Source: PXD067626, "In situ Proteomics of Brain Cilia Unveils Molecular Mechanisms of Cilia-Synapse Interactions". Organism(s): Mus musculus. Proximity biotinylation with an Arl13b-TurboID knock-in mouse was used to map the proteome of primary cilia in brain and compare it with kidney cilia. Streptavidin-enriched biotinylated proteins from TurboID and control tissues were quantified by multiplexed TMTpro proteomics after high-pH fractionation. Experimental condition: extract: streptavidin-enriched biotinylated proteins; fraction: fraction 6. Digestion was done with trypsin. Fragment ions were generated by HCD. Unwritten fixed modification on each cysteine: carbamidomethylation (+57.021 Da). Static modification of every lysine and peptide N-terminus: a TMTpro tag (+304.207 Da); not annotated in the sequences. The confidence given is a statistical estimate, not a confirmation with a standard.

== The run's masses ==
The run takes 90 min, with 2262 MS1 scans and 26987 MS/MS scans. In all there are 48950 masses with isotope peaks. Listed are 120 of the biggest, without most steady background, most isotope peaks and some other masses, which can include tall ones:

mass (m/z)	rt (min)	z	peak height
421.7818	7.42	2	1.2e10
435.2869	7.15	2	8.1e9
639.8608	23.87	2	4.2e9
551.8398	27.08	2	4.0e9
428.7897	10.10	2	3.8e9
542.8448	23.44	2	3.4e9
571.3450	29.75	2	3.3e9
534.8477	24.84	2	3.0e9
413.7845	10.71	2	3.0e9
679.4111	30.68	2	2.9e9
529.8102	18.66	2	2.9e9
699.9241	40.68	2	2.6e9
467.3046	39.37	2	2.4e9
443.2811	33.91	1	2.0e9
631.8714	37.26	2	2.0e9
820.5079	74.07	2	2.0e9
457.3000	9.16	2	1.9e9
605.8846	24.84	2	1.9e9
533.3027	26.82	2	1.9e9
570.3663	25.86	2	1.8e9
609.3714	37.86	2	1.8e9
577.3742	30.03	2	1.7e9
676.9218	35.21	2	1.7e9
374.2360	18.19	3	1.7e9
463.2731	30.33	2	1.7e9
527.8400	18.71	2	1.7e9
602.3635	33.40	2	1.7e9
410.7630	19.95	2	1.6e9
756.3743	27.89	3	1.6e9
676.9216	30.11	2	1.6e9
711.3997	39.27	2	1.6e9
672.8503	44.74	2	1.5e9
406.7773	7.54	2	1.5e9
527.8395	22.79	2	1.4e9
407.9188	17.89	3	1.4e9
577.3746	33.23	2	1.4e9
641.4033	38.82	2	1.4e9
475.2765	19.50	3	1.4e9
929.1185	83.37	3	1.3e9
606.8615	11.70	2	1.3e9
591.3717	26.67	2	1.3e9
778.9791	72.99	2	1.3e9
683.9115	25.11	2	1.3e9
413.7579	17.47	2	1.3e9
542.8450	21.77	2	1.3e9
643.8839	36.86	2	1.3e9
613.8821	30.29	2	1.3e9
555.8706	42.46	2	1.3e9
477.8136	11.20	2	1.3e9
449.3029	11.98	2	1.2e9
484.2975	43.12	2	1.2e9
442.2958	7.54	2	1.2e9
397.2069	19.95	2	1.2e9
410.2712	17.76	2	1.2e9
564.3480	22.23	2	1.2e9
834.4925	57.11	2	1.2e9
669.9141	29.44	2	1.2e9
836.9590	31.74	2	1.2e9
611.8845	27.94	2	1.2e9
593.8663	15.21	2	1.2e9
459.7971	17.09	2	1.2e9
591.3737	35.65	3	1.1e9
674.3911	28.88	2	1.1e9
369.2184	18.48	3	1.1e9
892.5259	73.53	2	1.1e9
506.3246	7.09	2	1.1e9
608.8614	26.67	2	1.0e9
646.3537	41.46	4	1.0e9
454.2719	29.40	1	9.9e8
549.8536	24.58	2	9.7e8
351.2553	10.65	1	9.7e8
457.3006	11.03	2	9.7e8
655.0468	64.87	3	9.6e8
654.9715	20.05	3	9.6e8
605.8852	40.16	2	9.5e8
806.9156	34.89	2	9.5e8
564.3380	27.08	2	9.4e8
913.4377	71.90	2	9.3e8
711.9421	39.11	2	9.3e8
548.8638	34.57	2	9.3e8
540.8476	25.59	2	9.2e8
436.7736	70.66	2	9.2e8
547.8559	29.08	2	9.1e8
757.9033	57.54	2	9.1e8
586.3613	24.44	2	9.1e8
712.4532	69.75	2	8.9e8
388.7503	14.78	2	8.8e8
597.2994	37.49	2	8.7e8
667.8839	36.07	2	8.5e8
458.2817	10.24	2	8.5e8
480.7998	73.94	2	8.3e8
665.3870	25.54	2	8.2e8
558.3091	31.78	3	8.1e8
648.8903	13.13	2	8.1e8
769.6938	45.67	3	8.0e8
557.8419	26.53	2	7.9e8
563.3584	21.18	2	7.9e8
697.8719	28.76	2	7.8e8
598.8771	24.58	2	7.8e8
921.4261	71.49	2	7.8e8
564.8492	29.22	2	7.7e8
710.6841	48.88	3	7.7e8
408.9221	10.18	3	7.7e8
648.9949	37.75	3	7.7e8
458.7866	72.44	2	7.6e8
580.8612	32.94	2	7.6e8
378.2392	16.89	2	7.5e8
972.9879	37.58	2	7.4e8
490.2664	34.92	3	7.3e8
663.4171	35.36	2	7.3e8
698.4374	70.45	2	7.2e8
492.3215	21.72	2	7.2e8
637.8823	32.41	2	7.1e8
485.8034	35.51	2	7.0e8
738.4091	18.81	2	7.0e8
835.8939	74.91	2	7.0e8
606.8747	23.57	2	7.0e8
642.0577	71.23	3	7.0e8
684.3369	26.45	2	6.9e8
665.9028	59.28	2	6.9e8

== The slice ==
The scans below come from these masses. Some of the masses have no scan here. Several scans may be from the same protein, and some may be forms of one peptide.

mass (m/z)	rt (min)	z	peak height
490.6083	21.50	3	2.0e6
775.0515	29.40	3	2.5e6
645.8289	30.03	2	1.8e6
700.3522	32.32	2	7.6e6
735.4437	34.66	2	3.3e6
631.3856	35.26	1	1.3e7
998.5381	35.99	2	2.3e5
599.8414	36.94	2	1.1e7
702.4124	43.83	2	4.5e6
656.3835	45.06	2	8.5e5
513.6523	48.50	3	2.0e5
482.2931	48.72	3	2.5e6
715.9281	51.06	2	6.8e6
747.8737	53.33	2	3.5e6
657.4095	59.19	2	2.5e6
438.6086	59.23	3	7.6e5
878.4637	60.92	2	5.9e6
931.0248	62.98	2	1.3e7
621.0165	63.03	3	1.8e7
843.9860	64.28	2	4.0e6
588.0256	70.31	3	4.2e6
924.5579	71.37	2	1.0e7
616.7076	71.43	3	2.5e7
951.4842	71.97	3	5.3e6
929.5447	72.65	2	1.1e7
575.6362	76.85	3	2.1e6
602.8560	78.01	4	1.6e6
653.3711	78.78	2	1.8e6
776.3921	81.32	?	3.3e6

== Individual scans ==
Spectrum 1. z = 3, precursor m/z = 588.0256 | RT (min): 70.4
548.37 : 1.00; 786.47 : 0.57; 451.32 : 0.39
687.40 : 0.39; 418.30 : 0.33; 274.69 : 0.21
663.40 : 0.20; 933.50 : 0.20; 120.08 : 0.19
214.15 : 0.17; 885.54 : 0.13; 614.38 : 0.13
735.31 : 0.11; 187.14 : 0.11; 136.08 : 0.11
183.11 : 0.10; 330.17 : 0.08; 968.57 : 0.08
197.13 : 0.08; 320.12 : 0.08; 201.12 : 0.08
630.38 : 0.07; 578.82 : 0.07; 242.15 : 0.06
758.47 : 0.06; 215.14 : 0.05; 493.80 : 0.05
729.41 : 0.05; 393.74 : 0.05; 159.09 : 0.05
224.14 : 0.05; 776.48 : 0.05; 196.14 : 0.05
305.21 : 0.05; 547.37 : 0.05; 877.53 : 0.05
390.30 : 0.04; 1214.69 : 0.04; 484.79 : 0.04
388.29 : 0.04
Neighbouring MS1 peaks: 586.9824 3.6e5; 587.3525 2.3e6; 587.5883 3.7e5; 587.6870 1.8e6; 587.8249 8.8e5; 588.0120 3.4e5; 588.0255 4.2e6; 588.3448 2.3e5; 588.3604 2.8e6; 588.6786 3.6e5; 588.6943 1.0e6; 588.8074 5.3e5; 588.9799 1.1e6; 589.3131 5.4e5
Peak identities:
y1 451.32
y2 548.37
y2(2+) 274.69
y3 663.40
y4 776.48
y5 877.53
b1 418.30
b3 630.38
b4 687.40
b5 786.47
b6 885.54
b9 1214.69
y4-H2O 758.47
b7-H2O 968.57
a1 390.30
int VT-H2O 183.11
int TL-CO 187.14
int TL-H2O 197.13
int VT 201.12
int TL 215.14
int TLD 330.17
cleaved tag 305.21
Candidates:
1. IPDGVVTLDPK (confidence 99%)

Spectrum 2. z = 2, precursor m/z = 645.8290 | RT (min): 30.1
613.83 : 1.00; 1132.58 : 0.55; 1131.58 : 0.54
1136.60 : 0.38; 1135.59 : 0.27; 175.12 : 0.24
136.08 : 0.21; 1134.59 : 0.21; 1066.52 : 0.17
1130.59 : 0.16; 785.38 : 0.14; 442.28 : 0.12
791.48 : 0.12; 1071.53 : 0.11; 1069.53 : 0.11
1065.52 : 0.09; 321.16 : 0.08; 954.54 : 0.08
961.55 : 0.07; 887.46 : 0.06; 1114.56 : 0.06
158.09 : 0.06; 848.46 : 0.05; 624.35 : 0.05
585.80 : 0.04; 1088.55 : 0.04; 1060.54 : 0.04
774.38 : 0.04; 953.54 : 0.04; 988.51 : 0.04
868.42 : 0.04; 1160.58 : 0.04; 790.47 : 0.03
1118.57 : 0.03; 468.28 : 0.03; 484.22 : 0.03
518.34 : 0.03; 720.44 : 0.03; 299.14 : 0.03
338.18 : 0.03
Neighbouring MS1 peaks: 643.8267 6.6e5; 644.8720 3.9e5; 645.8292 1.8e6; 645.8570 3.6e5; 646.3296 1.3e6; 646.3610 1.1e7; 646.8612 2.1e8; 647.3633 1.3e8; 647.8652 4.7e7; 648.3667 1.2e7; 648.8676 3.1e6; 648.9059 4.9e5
Peak identities:
y1 175.12
b1 468.28
b4 785.38
y1-NH3 158.09
y4-CH4SO 442.28
b5-CH4SO 868.42
p-CH4SO(2+) 613.83
Imm-Y 136.08
Candidates:
1. YMADM[Oxidation]IAR (confidence 90%)

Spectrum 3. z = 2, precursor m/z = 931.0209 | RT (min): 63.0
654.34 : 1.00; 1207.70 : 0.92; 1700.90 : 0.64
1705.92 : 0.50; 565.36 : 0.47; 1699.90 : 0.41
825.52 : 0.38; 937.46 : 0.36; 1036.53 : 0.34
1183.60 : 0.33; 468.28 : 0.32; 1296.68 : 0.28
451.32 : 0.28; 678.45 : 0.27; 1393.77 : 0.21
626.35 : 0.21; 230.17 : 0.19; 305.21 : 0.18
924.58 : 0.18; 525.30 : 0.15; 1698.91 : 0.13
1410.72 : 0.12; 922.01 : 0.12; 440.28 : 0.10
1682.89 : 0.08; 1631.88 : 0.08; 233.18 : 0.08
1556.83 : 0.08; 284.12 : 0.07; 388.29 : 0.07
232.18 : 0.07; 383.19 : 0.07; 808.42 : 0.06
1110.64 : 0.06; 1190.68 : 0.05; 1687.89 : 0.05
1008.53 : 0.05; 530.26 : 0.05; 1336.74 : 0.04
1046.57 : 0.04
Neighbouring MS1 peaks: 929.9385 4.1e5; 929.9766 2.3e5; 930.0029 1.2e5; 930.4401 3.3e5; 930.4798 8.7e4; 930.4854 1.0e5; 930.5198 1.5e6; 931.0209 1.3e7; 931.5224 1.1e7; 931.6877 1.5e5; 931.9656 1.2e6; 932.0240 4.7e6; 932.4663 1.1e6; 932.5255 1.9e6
Peak identities:
y1 451.32
y2 565.36
y3 678.45
y4 825.52
y5 924.58
y7 1110.64
y8 1207.70
y9 1336.74
y10 1393.77
b1 468.28
b2 525.30
b3 654.34
b5 808.42
b6 937.46
b7 1036.53
b8 1183.60
b9 1296.68
b10 1410.72
y8-NH3 1190.68
a1 440.28
a3 626.35
a7 1008.53
p-H2O(2+) 922.01
int GEP 284.12
int PGEV 383.19
int PGEVF 530.26
cleaved tag 305.21
Candidates:
1. YGEPGEVFINK (confidence 99%)

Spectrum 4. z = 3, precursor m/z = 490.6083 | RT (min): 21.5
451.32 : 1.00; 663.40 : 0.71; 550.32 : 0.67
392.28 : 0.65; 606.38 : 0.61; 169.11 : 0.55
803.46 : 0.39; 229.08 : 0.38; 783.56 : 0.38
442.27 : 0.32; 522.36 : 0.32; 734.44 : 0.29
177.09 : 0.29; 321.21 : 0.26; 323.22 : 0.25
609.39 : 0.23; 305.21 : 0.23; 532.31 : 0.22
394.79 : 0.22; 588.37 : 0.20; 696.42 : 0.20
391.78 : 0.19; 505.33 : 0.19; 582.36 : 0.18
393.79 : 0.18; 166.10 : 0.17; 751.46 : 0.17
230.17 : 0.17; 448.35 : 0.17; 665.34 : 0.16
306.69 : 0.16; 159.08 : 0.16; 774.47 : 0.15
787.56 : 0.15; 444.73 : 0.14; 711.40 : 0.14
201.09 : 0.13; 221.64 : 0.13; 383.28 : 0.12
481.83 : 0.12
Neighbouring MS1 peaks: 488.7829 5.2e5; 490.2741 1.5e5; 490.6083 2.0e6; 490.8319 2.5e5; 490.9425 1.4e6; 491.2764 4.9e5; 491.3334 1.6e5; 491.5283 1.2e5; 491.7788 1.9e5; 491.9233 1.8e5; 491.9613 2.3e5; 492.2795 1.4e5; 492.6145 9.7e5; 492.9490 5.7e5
Peak identities:
y1 451.32
y2 582.36
y3 711.40
b1 442.27
b1(2+) 221.64
b3(2+) 306.69
b5(2+) 444.73
cleaved tag 305.21
Candidates:
1. HVAM[Oxidation]EMK (confidence 99%)

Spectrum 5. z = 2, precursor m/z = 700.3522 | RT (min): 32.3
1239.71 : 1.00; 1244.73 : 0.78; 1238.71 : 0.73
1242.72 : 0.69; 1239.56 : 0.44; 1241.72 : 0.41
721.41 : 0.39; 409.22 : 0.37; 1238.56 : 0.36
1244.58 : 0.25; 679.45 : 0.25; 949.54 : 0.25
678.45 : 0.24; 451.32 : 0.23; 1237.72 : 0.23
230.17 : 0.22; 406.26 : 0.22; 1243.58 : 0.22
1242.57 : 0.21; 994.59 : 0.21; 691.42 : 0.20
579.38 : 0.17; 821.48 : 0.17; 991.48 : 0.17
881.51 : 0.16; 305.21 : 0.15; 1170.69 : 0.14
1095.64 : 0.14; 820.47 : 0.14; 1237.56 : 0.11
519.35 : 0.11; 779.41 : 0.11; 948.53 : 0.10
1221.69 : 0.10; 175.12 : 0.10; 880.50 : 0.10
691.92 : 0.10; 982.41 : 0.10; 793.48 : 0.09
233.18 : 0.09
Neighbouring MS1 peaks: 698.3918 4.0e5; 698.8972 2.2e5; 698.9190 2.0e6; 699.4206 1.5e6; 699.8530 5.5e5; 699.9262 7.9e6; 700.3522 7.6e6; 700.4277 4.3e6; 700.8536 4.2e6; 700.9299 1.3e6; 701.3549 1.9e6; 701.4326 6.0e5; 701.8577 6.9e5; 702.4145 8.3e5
Peak identities:
y1 175.12
y3 409.22
y8 982.41
b4 779.41
b6 991.48
cleaved tag 305.21
Candidates:
1. LNCSPDSFR (confidence 90%)

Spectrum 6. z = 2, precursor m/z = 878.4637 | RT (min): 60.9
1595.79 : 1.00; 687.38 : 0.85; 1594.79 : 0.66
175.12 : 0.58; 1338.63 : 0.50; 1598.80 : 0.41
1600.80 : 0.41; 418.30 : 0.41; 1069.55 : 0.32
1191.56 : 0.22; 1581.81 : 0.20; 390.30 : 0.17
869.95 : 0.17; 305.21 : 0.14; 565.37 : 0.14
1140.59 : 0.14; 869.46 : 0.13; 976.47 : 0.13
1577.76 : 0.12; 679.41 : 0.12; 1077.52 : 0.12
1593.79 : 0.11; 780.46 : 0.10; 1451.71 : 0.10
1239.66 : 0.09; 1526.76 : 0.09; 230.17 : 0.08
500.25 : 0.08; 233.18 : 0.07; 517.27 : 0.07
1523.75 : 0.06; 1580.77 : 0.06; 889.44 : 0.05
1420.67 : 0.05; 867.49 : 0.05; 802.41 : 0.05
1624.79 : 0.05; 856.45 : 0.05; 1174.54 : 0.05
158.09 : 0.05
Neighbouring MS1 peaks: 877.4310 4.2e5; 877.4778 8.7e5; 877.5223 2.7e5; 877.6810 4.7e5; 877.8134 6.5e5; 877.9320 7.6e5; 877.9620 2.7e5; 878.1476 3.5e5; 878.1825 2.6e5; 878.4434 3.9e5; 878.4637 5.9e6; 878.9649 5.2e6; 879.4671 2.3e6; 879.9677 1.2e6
Peak identities:
y1 175.12
y4 517.27
y6 687.38
y7 802.41
y8 889.44
y9 976.47
y10 1077.52
y11 1191.56
y12 1338.63
b1 418.30
b2 565.37
b3 679.41
b4 780.46
b5 867.49
b7 1069.55
b8 1140.59
b9 1239.66
b12 1581.81
y1-NH3 158.09
y4-NH3 500.25
y11-NH3 1174.54
a1 390.30
p-H2O(2+) 869.46
p-NH3(2+) 869.95
cleaved tag 305.21
Candidates:
1. LFNTSSDAVNLDR (confidence 99%)

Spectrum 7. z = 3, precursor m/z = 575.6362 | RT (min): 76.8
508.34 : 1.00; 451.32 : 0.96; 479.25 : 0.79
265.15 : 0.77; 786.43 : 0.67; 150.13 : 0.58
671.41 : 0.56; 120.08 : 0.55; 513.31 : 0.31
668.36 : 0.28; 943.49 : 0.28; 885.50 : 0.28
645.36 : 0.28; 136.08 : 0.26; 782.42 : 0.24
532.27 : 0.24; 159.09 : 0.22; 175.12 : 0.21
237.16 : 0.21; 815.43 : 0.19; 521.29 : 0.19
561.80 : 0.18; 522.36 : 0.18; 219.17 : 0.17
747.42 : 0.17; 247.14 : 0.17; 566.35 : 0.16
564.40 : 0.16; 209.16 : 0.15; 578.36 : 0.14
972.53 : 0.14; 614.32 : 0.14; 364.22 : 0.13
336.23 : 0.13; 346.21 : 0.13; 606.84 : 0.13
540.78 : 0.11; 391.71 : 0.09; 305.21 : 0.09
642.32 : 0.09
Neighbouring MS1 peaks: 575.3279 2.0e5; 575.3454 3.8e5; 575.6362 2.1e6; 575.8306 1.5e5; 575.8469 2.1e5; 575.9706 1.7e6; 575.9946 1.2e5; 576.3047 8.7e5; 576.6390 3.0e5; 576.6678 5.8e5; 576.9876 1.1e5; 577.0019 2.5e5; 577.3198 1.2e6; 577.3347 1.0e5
Peak identities:
y1 175.12
y4 532.27
y5 645.36
y6 782.42
y6(2+) 391.71
b2 521.29
b3 668.36
b4 815.43
b5 943.49
b6(2+) 540.78
Imm-F 120.08
cleaved tag 305.21
Candidates:
1. TDFFQHLLEDR (confidence 99%)

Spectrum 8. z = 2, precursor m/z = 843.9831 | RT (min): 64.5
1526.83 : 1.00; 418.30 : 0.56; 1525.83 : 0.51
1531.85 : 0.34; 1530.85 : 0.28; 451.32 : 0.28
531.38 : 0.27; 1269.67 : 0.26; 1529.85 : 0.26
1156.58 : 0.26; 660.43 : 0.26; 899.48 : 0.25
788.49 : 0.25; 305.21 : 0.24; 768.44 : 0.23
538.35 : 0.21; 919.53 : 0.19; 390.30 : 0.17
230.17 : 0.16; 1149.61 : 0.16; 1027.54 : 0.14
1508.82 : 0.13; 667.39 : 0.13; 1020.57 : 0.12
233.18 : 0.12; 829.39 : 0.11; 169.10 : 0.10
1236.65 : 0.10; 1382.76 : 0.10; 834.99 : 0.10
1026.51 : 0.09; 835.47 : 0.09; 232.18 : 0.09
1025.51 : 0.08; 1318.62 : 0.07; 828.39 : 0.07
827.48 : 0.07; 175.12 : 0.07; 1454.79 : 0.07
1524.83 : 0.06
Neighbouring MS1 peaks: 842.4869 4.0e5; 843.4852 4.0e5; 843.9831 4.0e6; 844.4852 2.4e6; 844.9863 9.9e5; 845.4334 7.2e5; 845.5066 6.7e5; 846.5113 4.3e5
Peak identities:
y1 451.32
y2 538.35
y3 667.39
y4 768.44
y5 899.48
y6 1027.54
y7 1156.58
y8 1269.67
b1 418.30
b2 531.38
b3 660.43
b4 788.49
b5 919.53
b6 1020.57
b7 1149.61
b8 1236.65
a1 390.30
p-NH3(2+) 835.47
cleaved tag 305.21
Candidates:
1. LIEQMTESK (confidence 99%)

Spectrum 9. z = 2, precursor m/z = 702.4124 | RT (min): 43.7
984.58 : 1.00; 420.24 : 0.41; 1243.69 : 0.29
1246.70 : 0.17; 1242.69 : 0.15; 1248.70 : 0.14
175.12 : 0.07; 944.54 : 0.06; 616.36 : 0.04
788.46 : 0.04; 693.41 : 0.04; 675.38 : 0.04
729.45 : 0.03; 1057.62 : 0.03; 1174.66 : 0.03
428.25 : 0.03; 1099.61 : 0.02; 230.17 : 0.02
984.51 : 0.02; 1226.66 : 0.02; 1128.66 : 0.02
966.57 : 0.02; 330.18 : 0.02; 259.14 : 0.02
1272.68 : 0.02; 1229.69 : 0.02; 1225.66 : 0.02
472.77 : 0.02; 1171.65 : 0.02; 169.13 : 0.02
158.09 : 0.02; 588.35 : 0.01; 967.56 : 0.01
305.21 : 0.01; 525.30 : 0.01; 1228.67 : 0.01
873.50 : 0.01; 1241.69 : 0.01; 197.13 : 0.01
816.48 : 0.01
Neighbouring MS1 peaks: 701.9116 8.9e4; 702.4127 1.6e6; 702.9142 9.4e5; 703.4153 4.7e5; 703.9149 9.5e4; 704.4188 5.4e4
Peak identities:
y1 175.12
y6 588.35
y7 675.38
y8 788.46
y10 984.58
b1 420.24
b3 616.36
b4 729.45
b5 816.48
b6 873.50
b7 944.54
b8 1057.62
b9 1128.66
y1-NH3 158.09
y2-NH3 259.14
y3-NH3 330.18
y10-H2O 966.57
y10-NH3 967.56
p-H2O(2+) 693.41
int PV-CO 169.13
int PV 197.13
int PVLSGA 525.30
cleaved tag 305.21
Candidates:
1. DPVLSGAIATR (confidence 99%)

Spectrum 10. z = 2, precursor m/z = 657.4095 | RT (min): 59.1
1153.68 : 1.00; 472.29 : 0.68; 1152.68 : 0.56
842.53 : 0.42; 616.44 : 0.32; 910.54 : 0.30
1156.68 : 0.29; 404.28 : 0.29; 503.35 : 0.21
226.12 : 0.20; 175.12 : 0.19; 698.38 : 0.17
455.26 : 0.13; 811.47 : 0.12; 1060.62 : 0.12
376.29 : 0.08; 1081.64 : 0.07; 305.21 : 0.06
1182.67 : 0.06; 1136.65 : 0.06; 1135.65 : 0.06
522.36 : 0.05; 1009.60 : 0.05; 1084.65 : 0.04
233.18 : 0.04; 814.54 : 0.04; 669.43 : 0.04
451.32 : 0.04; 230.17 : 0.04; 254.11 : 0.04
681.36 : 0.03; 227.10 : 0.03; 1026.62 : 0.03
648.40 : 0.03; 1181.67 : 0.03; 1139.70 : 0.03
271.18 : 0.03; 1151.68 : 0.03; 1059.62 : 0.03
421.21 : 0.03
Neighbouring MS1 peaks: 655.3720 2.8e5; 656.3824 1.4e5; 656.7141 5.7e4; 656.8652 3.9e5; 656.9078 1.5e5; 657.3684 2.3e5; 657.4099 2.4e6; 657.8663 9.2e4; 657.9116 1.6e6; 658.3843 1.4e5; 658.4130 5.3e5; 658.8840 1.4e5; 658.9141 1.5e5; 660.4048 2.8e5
Peak identities:
y1 175.12
y4 472.29
y6 698.38
y7 811.47
y8 910.54
b1 404.28
b2 503.35
b3 616.44
b5 842.53
b7 1026.62
b8 1139.70
y2-NH3 271.18
y4-NH3 455.26
y6-NH3 681.36
a1 376.29
a5 814.54
p-H2O(2+) 648.40
int PE 227.10
cleaved tag 305.21
Candidates:
1. VVLPEPSIR (confidence 99%)

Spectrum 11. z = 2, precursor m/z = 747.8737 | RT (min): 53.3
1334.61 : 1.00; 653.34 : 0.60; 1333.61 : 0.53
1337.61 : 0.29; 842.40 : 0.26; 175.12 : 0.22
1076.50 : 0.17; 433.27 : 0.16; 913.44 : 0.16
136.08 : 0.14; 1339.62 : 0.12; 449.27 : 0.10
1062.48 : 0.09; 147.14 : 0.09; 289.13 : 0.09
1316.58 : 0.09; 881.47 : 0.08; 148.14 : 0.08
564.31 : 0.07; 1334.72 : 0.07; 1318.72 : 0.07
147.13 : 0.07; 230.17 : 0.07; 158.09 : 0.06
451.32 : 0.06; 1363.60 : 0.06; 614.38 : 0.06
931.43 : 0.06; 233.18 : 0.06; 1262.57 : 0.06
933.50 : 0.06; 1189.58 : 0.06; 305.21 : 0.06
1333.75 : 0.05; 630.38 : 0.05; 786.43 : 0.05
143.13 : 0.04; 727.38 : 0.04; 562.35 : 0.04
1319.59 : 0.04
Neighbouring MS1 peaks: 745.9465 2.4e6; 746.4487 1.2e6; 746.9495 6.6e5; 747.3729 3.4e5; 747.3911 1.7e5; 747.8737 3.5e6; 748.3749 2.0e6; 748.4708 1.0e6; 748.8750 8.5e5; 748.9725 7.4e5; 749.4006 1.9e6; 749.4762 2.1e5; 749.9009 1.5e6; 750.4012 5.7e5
Peak identities:
y1 175.12
y5 653.34
y7 931.43
y8 1062.48
b1 433.27
b2 564.31
b3 727.38
b4 842.40
b5 913.44
b6 1076.50
b7 1189.58
y1-NH3 158.09
y2-NH3 289.13
Imm-Y 136.08
cleaved tag 305.21
Candidates:
1. QMYDAYIMR (confidence 99%)

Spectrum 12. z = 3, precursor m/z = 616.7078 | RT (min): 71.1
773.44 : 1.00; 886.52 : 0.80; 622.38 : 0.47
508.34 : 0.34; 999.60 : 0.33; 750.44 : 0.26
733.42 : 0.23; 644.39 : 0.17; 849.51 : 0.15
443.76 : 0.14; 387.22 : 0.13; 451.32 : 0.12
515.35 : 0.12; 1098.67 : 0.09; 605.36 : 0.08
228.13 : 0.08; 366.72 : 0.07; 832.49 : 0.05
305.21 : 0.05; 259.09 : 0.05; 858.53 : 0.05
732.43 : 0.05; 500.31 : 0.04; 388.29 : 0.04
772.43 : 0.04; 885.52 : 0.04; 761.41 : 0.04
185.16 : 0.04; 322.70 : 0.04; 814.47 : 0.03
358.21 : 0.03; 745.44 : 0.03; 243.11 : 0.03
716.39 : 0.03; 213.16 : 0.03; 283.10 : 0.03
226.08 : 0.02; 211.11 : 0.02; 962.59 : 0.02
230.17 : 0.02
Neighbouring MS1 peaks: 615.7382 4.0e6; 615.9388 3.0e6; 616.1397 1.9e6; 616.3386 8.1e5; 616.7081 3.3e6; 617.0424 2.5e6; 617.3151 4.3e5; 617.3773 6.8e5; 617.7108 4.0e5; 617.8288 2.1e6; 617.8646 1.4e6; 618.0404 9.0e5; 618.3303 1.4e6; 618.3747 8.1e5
Peak identities:
y1 451.32
y2 508.34
y3 622.38
y4 750.44
y5 849.51
y6 962.59
b2 515.35
b3 644.39
b4 773.44
b5 886.52
b6 999.60
b7 1098.67
y3-NH3 605.36
y4-H2O 732.43
y4-NH3 733.42
y5-NH3 832.49
a4 745.44
a5 858.53
int IV-CO 185.16
int IV 213.16
int VQ 228.13
int QN 243.11
int EE 259.09
cleaved tag 305.21
Candidates:
1. PIEEIIVQNGK (confidence 99%)

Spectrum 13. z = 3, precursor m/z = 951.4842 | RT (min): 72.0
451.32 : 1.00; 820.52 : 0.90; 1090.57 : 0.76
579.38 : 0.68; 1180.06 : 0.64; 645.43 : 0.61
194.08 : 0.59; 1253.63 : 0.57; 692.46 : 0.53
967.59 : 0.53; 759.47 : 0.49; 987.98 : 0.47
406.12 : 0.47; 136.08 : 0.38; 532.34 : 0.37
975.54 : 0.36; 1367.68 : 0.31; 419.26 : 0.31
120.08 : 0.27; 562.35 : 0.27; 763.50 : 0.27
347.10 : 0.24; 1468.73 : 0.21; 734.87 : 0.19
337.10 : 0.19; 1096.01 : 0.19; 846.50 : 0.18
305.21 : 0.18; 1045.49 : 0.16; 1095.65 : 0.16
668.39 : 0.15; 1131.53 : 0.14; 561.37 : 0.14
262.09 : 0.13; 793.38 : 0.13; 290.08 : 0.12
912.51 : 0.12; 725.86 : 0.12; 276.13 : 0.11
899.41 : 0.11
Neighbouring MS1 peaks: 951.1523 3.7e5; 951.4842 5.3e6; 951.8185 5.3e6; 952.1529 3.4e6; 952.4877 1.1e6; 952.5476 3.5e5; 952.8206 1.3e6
Peak identities:
y1 451.32
y2 579.38
y3 692.46
y4 763.50
y5 820.52
y6 967.59
y8 1095.65
b1 419.26
b2 532.34
b3 645.43
b4 759.47
b5 846.50
b6 975.54
b7 1090.57
b8 1253.63
b9 1367.68
b10 1468.73
y2-H2O 561.37
y2-NH3 562.35
int TC 262.09
int GAF 276.13
int CE 290.08
int CEG 347.10
Imm-F 120.08
Imm-Y 136.08
cleaved tag 305.21
Candidates:
1. NLLNSEDYNTCEGAFGALQK (confidence 99%)

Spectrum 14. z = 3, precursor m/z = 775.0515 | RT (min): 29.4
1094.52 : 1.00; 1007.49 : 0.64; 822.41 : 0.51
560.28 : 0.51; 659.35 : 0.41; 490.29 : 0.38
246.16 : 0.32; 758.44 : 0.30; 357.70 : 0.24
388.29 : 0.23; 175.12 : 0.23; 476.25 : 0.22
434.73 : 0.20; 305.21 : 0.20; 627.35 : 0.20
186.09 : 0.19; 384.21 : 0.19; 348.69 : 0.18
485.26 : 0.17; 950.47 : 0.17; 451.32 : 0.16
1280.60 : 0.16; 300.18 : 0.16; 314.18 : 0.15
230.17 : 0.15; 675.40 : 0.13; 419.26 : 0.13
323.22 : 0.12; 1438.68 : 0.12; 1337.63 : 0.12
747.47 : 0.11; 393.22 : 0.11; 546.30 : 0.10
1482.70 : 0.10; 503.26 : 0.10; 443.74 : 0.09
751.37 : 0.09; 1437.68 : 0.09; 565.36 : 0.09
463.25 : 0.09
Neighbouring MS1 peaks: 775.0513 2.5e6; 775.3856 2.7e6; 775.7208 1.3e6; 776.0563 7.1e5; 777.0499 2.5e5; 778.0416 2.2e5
Peak identities: nothing assigned
Candidates: unassigned

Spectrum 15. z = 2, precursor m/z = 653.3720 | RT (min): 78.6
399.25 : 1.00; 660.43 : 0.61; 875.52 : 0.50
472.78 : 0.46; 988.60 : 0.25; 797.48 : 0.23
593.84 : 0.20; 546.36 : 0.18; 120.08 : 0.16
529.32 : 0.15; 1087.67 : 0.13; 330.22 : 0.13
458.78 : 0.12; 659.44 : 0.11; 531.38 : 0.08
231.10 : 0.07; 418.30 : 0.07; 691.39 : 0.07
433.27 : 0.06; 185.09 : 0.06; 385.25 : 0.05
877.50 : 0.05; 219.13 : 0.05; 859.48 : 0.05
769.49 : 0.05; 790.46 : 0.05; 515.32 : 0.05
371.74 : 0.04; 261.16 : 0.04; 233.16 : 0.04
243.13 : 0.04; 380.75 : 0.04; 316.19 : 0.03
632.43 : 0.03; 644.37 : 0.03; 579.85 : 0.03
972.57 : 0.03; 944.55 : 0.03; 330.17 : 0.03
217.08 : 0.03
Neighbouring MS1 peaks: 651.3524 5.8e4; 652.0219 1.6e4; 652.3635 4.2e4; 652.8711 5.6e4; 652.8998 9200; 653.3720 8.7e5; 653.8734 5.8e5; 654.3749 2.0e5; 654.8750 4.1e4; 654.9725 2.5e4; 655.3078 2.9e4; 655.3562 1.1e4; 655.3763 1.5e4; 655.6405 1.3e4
Peak identities:
b1 418.30
b2 531.38
b3 660.43
b4 797.48
b4(2+) 399.25
b5 944.55
b5(2+) 472.78
b6(2+) 529.32
b7(2+) 593.84
y2-H2O 231.10
a3 632.43
a4 769.49
p-H2O(2+) 644.37
int FL-CO 233.16
int LE 243.13
int FL 261.16
Imm-F 120.08
Candidates:
1. ILEHFLET (confidence 99%)

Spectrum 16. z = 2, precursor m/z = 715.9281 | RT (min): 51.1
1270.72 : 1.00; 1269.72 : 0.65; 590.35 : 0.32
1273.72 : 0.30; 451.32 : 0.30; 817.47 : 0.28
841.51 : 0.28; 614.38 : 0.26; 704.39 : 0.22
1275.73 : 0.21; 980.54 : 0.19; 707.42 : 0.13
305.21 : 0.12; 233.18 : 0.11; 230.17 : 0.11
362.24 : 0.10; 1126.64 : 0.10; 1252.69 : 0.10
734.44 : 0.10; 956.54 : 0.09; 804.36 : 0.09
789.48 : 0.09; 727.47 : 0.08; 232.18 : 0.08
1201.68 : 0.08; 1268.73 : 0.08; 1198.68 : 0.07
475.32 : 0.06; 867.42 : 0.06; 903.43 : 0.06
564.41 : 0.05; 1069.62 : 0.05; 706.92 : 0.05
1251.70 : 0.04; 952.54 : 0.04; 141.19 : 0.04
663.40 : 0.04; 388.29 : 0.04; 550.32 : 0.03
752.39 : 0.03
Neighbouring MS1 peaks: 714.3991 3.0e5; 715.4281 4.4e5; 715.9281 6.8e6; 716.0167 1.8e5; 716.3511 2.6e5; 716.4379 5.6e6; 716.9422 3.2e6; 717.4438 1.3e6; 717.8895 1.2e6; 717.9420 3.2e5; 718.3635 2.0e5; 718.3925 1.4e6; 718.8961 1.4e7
Peak identities:
y1 451.32
y2 614.38
y3 727.47
y4 841.51
y5 956.54
y6 1069.62
b1 362.24
b2 475.32
b3 590.35
b4 704.39
b5 817.47
b6 980.54
a5 789.48
a6 952.54
p-H2O(2+) 706.92
p-NH3(2+) 707.42
cleaved tag 305.21
Candidates:
1. GLDNLYK (confidence 95%)

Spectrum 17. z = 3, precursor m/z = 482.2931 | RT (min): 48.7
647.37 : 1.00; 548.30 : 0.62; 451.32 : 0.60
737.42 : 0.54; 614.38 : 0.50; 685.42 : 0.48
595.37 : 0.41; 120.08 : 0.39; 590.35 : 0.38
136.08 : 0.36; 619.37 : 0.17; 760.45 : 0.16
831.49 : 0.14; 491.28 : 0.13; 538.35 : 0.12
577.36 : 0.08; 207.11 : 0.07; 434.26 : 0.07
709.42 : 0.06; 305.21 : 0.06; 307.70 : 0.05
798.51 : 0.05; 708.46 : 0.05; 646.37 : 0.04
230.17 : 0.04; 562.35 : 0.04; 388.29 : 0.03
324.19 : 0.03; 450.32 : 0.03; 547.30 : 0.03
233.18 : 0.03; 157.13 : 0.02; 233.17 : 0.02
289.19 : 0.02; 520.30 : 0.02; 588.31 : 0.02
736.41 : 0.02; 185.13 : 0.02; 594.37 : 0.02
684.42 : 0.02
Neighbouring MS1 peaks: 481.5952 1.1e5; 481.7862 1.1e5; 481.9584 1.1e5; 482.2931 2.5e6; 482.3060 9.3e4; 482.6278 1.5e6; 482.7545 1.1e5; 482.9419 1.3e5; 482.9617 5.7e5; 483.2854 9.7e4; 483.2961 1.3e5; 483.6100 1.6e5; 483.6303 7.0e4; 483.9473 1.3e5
Peak identities:
y1 451.32
y2 614.38
y2(2+) 307.70
y3 685.42
y4 798.51
b1 434.26
b2 548.30
b3 647.37
b4 760.45
b5 831.49
a2 520.30
a3 619.37
int LA-CO 157.13
int LA 185.13
Imm-Y 136.08
cleaved tag 305.21
Candidates:
1. ENVLAYK (confidence 98%)

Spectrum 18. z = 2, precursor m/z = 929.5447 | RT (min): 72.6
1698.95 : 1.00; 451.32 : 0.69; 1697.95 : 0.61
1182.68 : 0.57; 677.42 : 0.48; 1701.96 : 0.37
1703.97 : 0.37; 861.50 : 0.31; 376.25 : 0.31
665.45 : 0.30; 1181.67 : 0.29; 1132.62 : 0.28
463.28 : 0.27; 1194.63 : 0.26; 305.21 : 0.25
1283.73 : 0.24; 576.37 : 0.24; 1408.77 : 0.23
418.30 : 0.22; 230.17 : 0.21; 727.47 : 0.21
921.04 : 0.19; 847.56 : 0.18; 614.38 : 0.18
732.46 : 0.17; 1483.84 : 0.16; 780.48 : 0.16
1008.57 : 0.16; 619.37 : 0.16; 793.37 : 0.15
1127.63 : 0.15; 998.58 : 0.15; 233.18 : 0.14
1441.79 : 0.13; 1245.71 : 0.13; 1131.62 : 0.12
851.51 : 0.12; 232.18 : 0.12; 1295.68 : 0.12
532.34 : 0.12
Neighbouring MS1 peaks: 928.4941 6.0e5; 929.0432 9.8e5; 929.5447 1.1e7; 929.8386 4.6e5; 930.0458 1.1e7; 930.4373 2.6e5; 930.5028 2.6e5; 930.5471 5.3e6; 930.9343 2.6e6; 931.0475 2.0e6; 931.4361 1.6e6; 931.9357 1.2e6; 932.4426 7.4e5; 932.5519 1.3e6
Peak identities:
y1 451.32
y2 614.38
y3 727.47
y7 1181.67
b1 376.25
b2 463.28
b3 576.37
b4 677.42
b8 1131.62
b7-H2O 998.58
p-NH3(2+) 921.04
cleaved tag 305.21
Candidates:
1. ASITPLEDLYK (confidence 99%)

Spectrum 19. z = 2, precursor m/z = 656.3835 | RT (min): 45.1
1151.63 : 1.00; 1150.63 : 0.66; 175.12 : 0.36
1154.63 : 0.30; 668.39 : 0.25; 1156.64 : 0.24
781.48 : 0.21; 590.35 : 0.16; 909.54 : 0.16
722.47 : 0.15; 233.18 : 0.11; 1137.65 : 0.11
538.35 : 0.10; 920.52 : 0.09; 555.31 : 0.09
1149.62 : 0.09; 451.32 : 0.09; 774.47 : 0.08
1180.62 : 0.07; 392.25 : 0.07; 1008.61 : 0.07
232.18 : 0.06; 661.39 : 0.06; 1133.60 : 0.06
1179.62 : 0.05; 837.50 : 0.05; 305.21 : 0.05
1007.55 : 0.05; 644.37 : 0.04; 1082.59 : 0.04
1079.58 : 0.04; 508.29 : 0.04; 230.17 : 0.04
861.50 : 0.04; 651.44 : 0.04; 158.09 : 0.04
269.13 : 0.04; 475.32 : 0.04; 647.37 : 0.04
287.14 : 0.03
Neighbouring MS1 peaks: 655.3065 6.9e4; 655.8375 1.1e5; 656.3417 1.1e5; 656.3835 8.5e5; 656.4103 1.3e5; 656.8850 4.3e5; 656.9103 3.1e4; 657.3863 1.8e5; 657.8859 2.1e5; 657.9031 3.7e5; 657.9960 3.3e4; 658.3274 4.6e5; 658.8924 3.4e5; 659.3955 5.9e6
Peak identities:
y1 175.12
y5 644.37
y7 920.52
b1 392.25
b2 555.31
b3 668.39
b4 781.48
b5 909.54
b6 1008.61
b7 1137.65
y1-NH3 158.09
y2-NH3 287.14
p-H2O(2+) 647.37
cleaved tag 305.21
Candidates:
1. SYLIQVER (confidence 99%)

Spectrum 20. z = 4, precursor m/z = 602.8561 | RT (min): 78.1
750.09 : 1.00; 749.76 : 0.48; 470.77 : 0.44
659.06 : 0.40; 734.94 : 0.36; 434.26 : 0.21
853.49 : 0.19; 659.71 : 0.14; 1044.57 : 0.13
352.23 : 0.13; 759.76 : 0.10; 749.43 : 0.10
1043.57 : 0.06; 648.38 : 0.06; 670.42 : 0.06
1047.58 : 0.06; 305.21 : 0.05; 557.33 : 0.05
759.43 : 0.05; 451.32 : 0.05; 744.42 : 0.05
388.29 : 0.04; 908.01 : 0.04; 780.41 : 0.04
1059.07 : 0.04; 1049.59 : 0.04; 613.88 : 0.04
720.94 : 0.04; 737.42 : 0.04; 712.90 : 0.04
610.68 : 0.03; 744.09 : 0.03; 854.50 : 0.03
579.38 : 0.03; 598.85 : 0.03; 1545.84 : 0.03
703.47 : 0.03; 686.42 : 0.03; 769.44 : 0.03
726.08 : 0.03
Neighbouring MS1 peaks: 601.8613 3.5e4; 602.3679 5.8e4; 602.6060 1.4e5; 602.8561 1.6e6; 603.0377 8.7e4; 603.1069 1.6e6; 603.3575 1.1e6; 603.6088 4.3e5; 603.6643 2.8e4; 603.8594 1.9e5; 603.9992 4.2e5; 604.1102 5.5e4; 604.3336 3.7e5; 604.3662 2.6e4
Peak identities:
y1 451.32
y2 579.38
y5(2+) 470.77
y8(2+) 648.38
y9(2+) 712.90
y10(2+) 769.44
y12(2+) 853.49
y14(3+) 659.06
b1 434.26
b3(2+) 352.23
b7(2+) 557.33
b8(2+) 613.88
b9(2+) 670.42
b10(2+) 734.94
b3-NH3 686.42
b5-NH3 854.50
cleaved tag 305.21
Candidates:
1. EIRPALELLEPIEQK with a sodium ion in place of a proton (+21.982 Da); the site is not settled (confidence 90%)

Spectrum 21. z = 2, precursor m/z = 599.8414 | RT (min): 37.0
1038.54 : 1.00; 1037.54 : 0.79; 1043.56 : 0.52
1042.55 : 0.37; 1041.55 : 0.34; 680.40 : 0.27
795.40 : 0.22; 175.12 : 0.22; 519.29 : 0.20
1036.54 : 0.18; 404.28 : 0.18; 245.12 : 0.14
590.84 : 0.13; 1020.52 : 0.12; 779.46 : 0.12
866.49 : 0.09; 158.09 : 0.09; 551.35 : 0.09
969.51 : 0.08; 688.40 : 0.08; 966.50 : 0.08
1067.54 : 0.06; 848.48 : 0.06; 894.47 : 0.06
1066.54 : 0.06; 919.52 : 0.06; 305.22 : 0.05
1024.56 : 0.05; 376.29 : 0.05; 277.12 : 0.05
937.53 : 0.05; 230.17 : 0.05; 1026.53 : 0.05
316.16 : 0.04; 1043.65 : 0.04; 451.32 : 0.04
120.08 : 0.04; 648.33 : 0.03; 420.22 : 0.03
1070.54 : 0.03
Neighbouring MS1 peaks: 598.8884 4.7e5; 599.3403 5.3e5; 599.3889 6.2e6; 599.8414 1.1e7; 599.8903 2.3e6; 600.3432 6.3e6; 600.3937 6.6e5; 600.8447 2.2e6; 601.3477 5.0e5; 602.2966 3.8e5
Peak identities:
y1 175.12
y4 420.22
y5 519.29
y6 648.33
y7 795.40
b1 404.28
b2 551.35
b3 680.40
b4 779.46
b5 866.49
b6 937.53
b7 1024.56
y1-NH3 158.09
y2-NH3 245.12
y3-NH3 316.16
b5-H2O 848.48
b6-H2O 919.52
a1 376.29
p-H2O(2+) 590.84
Imm-F 120.08
cleaved tag 305.22
Candidates:
1. VFEVSASR (confidence 99%)

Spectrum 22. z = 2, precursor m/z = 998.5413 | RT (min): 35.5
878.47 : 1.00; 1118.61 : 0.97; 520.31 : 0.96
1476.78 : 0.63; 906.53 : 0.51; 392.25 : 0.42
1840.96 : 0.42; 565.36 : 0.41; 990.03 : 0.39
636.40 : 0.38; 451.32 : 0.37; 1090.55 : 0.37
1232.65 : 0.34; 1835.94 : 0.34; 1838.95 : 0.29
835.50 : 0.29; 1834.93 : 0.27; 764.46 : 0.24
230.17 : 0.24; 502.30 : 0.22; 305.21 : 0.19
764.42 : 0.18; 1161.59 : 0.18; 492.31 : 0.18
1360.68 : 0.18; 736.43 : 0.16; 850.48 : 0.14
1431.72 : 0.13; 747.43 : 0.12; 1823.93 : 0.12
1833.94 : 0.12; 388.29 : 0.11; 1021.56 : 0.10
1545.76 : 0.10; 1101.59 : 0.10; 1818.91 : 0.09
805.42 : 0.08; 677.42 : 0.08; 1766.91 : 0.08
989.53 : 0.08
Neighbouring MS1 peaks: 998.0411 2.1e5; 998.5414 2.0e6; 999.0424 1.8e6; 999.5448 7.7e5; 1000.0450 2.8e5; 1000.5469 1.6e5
Peak identities:
y1 451.32
y2 565.36
y3 636.40
y4 764.46
y5 835.50
y6 906.53
y7 1021.56
y8 1118.61
y11 1476.78
b1 392.25
b2 520.31
b4 764.42
b5 878.47
b7 1090.55
b8 1161.59
b10 1360.68
b11 1431.72
b12 1545.76
y4-NH3 747.43
y8-NH3 1101.59
b2-H2O 502.30
a2 492.31
a4 736.43
a5 850.48
p-H2O(2+) 989.53
p-NH3(2+) 990.03
cleaved tag 305.21
Candidates:
1. SQPFNPDAAQANK (confidence 99%)

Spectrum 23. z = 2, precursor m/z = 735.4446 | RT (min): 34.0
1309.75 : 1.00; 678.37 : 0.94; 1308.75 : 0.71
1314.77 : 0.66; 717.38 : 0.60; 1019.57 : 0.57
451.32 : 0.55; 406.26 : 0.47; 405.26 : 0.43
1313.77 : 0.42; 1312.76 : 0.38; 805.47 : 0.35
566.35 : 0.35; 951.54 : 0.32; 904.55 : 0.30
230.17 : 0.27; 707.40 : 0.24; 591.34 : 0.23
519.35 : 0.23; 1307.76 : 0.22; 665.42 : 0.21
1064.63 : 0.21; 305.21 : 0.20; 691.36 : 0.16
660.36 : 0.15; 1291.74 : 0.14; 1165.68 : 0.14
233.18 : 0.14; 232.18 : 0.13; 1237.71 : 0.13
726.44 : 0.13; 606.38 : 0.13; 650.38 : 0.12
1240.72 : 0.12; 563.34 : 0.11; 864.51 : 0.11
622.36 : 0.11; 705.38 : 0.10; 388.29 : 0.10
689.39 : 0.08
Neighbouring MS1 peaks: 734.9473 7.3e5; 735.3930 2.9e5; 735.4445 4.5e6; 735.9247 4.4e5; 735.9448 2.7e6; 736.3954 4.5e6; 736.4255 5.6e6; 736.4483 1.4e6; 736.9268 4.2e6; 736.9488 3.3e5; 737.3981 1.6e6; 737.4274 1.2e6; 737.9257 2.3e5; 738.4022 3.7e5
Peak identities:
y1 451.32
y2 566.35
y3 665.42
y5 864.51
y6 951.54
y7 1064.63
b1 406.26
b2 519.35
b3 606.38
b5 805.47
b6 904.55
b7 1019.57
p-H2O(2+) 726.44
cleaved tag 305.21
Candidates:
1. TLSQAVDK (confidence 99%)

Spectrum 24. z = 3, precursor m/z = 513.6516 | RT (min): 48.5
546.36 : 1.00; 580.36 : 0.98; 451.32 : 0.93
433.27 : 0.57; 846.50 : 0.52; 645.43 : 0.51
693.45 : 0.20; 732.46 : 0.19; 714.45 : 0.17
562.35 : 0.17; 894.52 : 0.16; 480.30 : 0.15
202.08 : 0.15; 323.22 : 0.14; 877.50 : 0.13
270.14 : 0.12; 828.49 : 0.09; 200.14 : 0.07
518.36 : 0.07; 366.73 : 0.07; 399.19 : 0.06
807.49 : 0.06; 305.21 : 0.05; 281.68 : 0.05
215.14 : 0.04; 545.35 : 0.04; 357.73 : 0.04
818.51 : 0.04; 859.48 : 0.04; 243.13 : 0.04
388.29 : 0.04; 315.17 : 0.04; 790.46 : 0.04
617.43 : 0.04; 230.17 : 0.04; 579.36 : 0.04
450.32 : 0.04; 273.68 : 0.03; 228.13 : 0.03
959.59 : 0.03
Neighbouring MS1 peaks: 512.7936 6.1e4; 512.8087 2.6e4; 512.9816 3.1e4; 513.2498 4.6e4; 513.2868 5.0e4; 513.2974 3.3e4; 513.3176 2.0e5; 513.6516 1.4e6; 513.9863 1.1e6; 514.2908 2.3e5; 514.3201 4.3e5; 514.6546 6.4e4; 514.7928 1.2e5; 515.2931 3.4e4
Peak identities:
y1 451.32
y2 580.36
y3 693.45
y4 807.49
y5 894.52
b1 433.27
b2 546.36
b3 645.43
b4 732.46
b5 846.50
b6 959.59
y2-H2O 562.35
y2-H2O(2+) 281.68
y4-NH3 790.46
y5-NH3 877.50
b4-H2O 714.45
b5-H2O 828.49
a2 518.36
a3 617.43
a5 818.51
int NL-CO 200.14
int SN 202.08
int LE-CO 215.14
int NL 228.13
int LE 243.13
int SNL 315.17
cleaved tag 305.21
Candidates:
1. QIVSNLEK (confidence 70%)
2. QLVSNLEK (confidence 25%)

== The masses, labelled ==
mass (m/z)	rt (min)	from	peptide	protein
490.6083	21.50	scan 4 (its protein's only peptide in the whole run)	HVAM[Oxidation]EMK	Adcy5 (or a close relative) (rests on one peptide)
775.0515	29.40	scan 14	unassigned	-
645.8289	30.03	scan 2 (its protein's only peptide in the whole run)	YMADM[Oxidation]IAR	Cmbl (rests on one peptide)
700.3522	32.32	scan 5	LNCSPDSFR	Sec24b
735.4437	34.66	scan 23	TLSQAVDK	Lars1
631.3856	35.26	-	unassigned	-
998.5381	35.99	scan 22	SQPFNPDAAQANK	Rapgef4
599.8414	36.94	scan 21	VFEVSASR	Lars1
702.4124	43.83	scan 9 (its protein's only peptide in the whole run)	DPVLSGAIATR	Chkb (rests on one peptide)
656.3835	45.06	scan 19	SYLIQVER	Mad1l1
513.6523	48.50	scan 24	QIVSNLEK (I or L uncertain)	Myh10 (or a close relative)
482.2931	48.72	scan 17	ENVLAYK	Usp46
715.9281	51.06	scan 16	GLDNLYK	Exoc1 (or a close relative)
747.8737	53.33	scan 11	QMYDAYIMR	Grk3
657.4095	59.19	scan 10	VVLPEPSIR	Grk3
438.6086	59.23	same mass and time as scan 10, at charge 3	VVLPEPSIR	Grk3
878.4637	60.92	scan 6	LFNTSSDAVNLDR	Usp46
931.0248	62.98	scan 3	YGEPGEVFINK	Sfpq
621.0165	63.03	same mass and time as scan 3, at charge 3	YGEPGEVFINK	Sfpq
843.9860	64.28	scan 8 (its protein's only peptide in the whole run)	LIEQMTESK	Rint1 (rests on one peptide)
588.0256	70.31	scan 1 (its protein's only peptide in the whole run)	IPDGVVTLDPK	Clstn1 (rests on one peptide)
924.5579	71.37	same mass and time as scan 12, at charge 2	PIEEIIVQNGK	Gdi2
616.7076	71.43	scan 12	PIEEIIVQNGK	Gdi2
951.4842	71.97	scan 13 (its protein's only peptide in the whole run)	NLLNSEDYNTCEGAFGALQK	Tnpo2 (rests on one peptide)
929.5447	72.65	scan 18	ASITPLEDLYK	Gdi2
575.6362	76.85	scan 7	TDFFQHLLEDR	Sec24b
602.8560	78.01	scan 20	EIRPALELLEPIEQK with a sodium ion in place of a proton (+21.982 Da); the site is not settled	Gdi2
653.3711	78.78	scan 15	ILEHFLET	Rapgef4
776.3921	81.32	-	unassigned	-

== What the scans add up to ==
- Scans 5 and 7: 2 peptides of SEC24 homolog B, COPII coat complex component (Sec24b, Q80ZX0). These scans cover residues 536-544 and 1221-1231 of its 1251 residues.
- Scans 6 and 17: 2 peptides of Ubiquitin carboxyl-terminal hydrolase 46 (Usp46, P62069). These scans cover residues 61-67 and 282-294 of its 366 residues.
- Scans 10 and 11: 2 peptides of G protein-coupled receptor kinase 3 (Grk3, Q3UYH7). These scans cover residues 32-40 and 107-115 of its 688 residues.
- Scans 12, 18 and 20: 3 peptides of Rab GDP dissociation inhibitor beta (Gdi2, Q61598). These scans cover residues 44-54, 254-264 and 365-379 of its 445 residues.
- Scans 15 and 22: 2 peptides of Rap guanine nucleotide exchange factor 4 (Rapgef4, Q9EQZ6). These scans cover residues 508-515 and 966-978 of its 1011 residues.
- Scans 21 and 23: 2 peptides of Leucine--tRNA ligase, cytoplasmic (Lars1, Q8BMJ2). These scans cover residues 29-36 and 728-735 of its 1178 residues.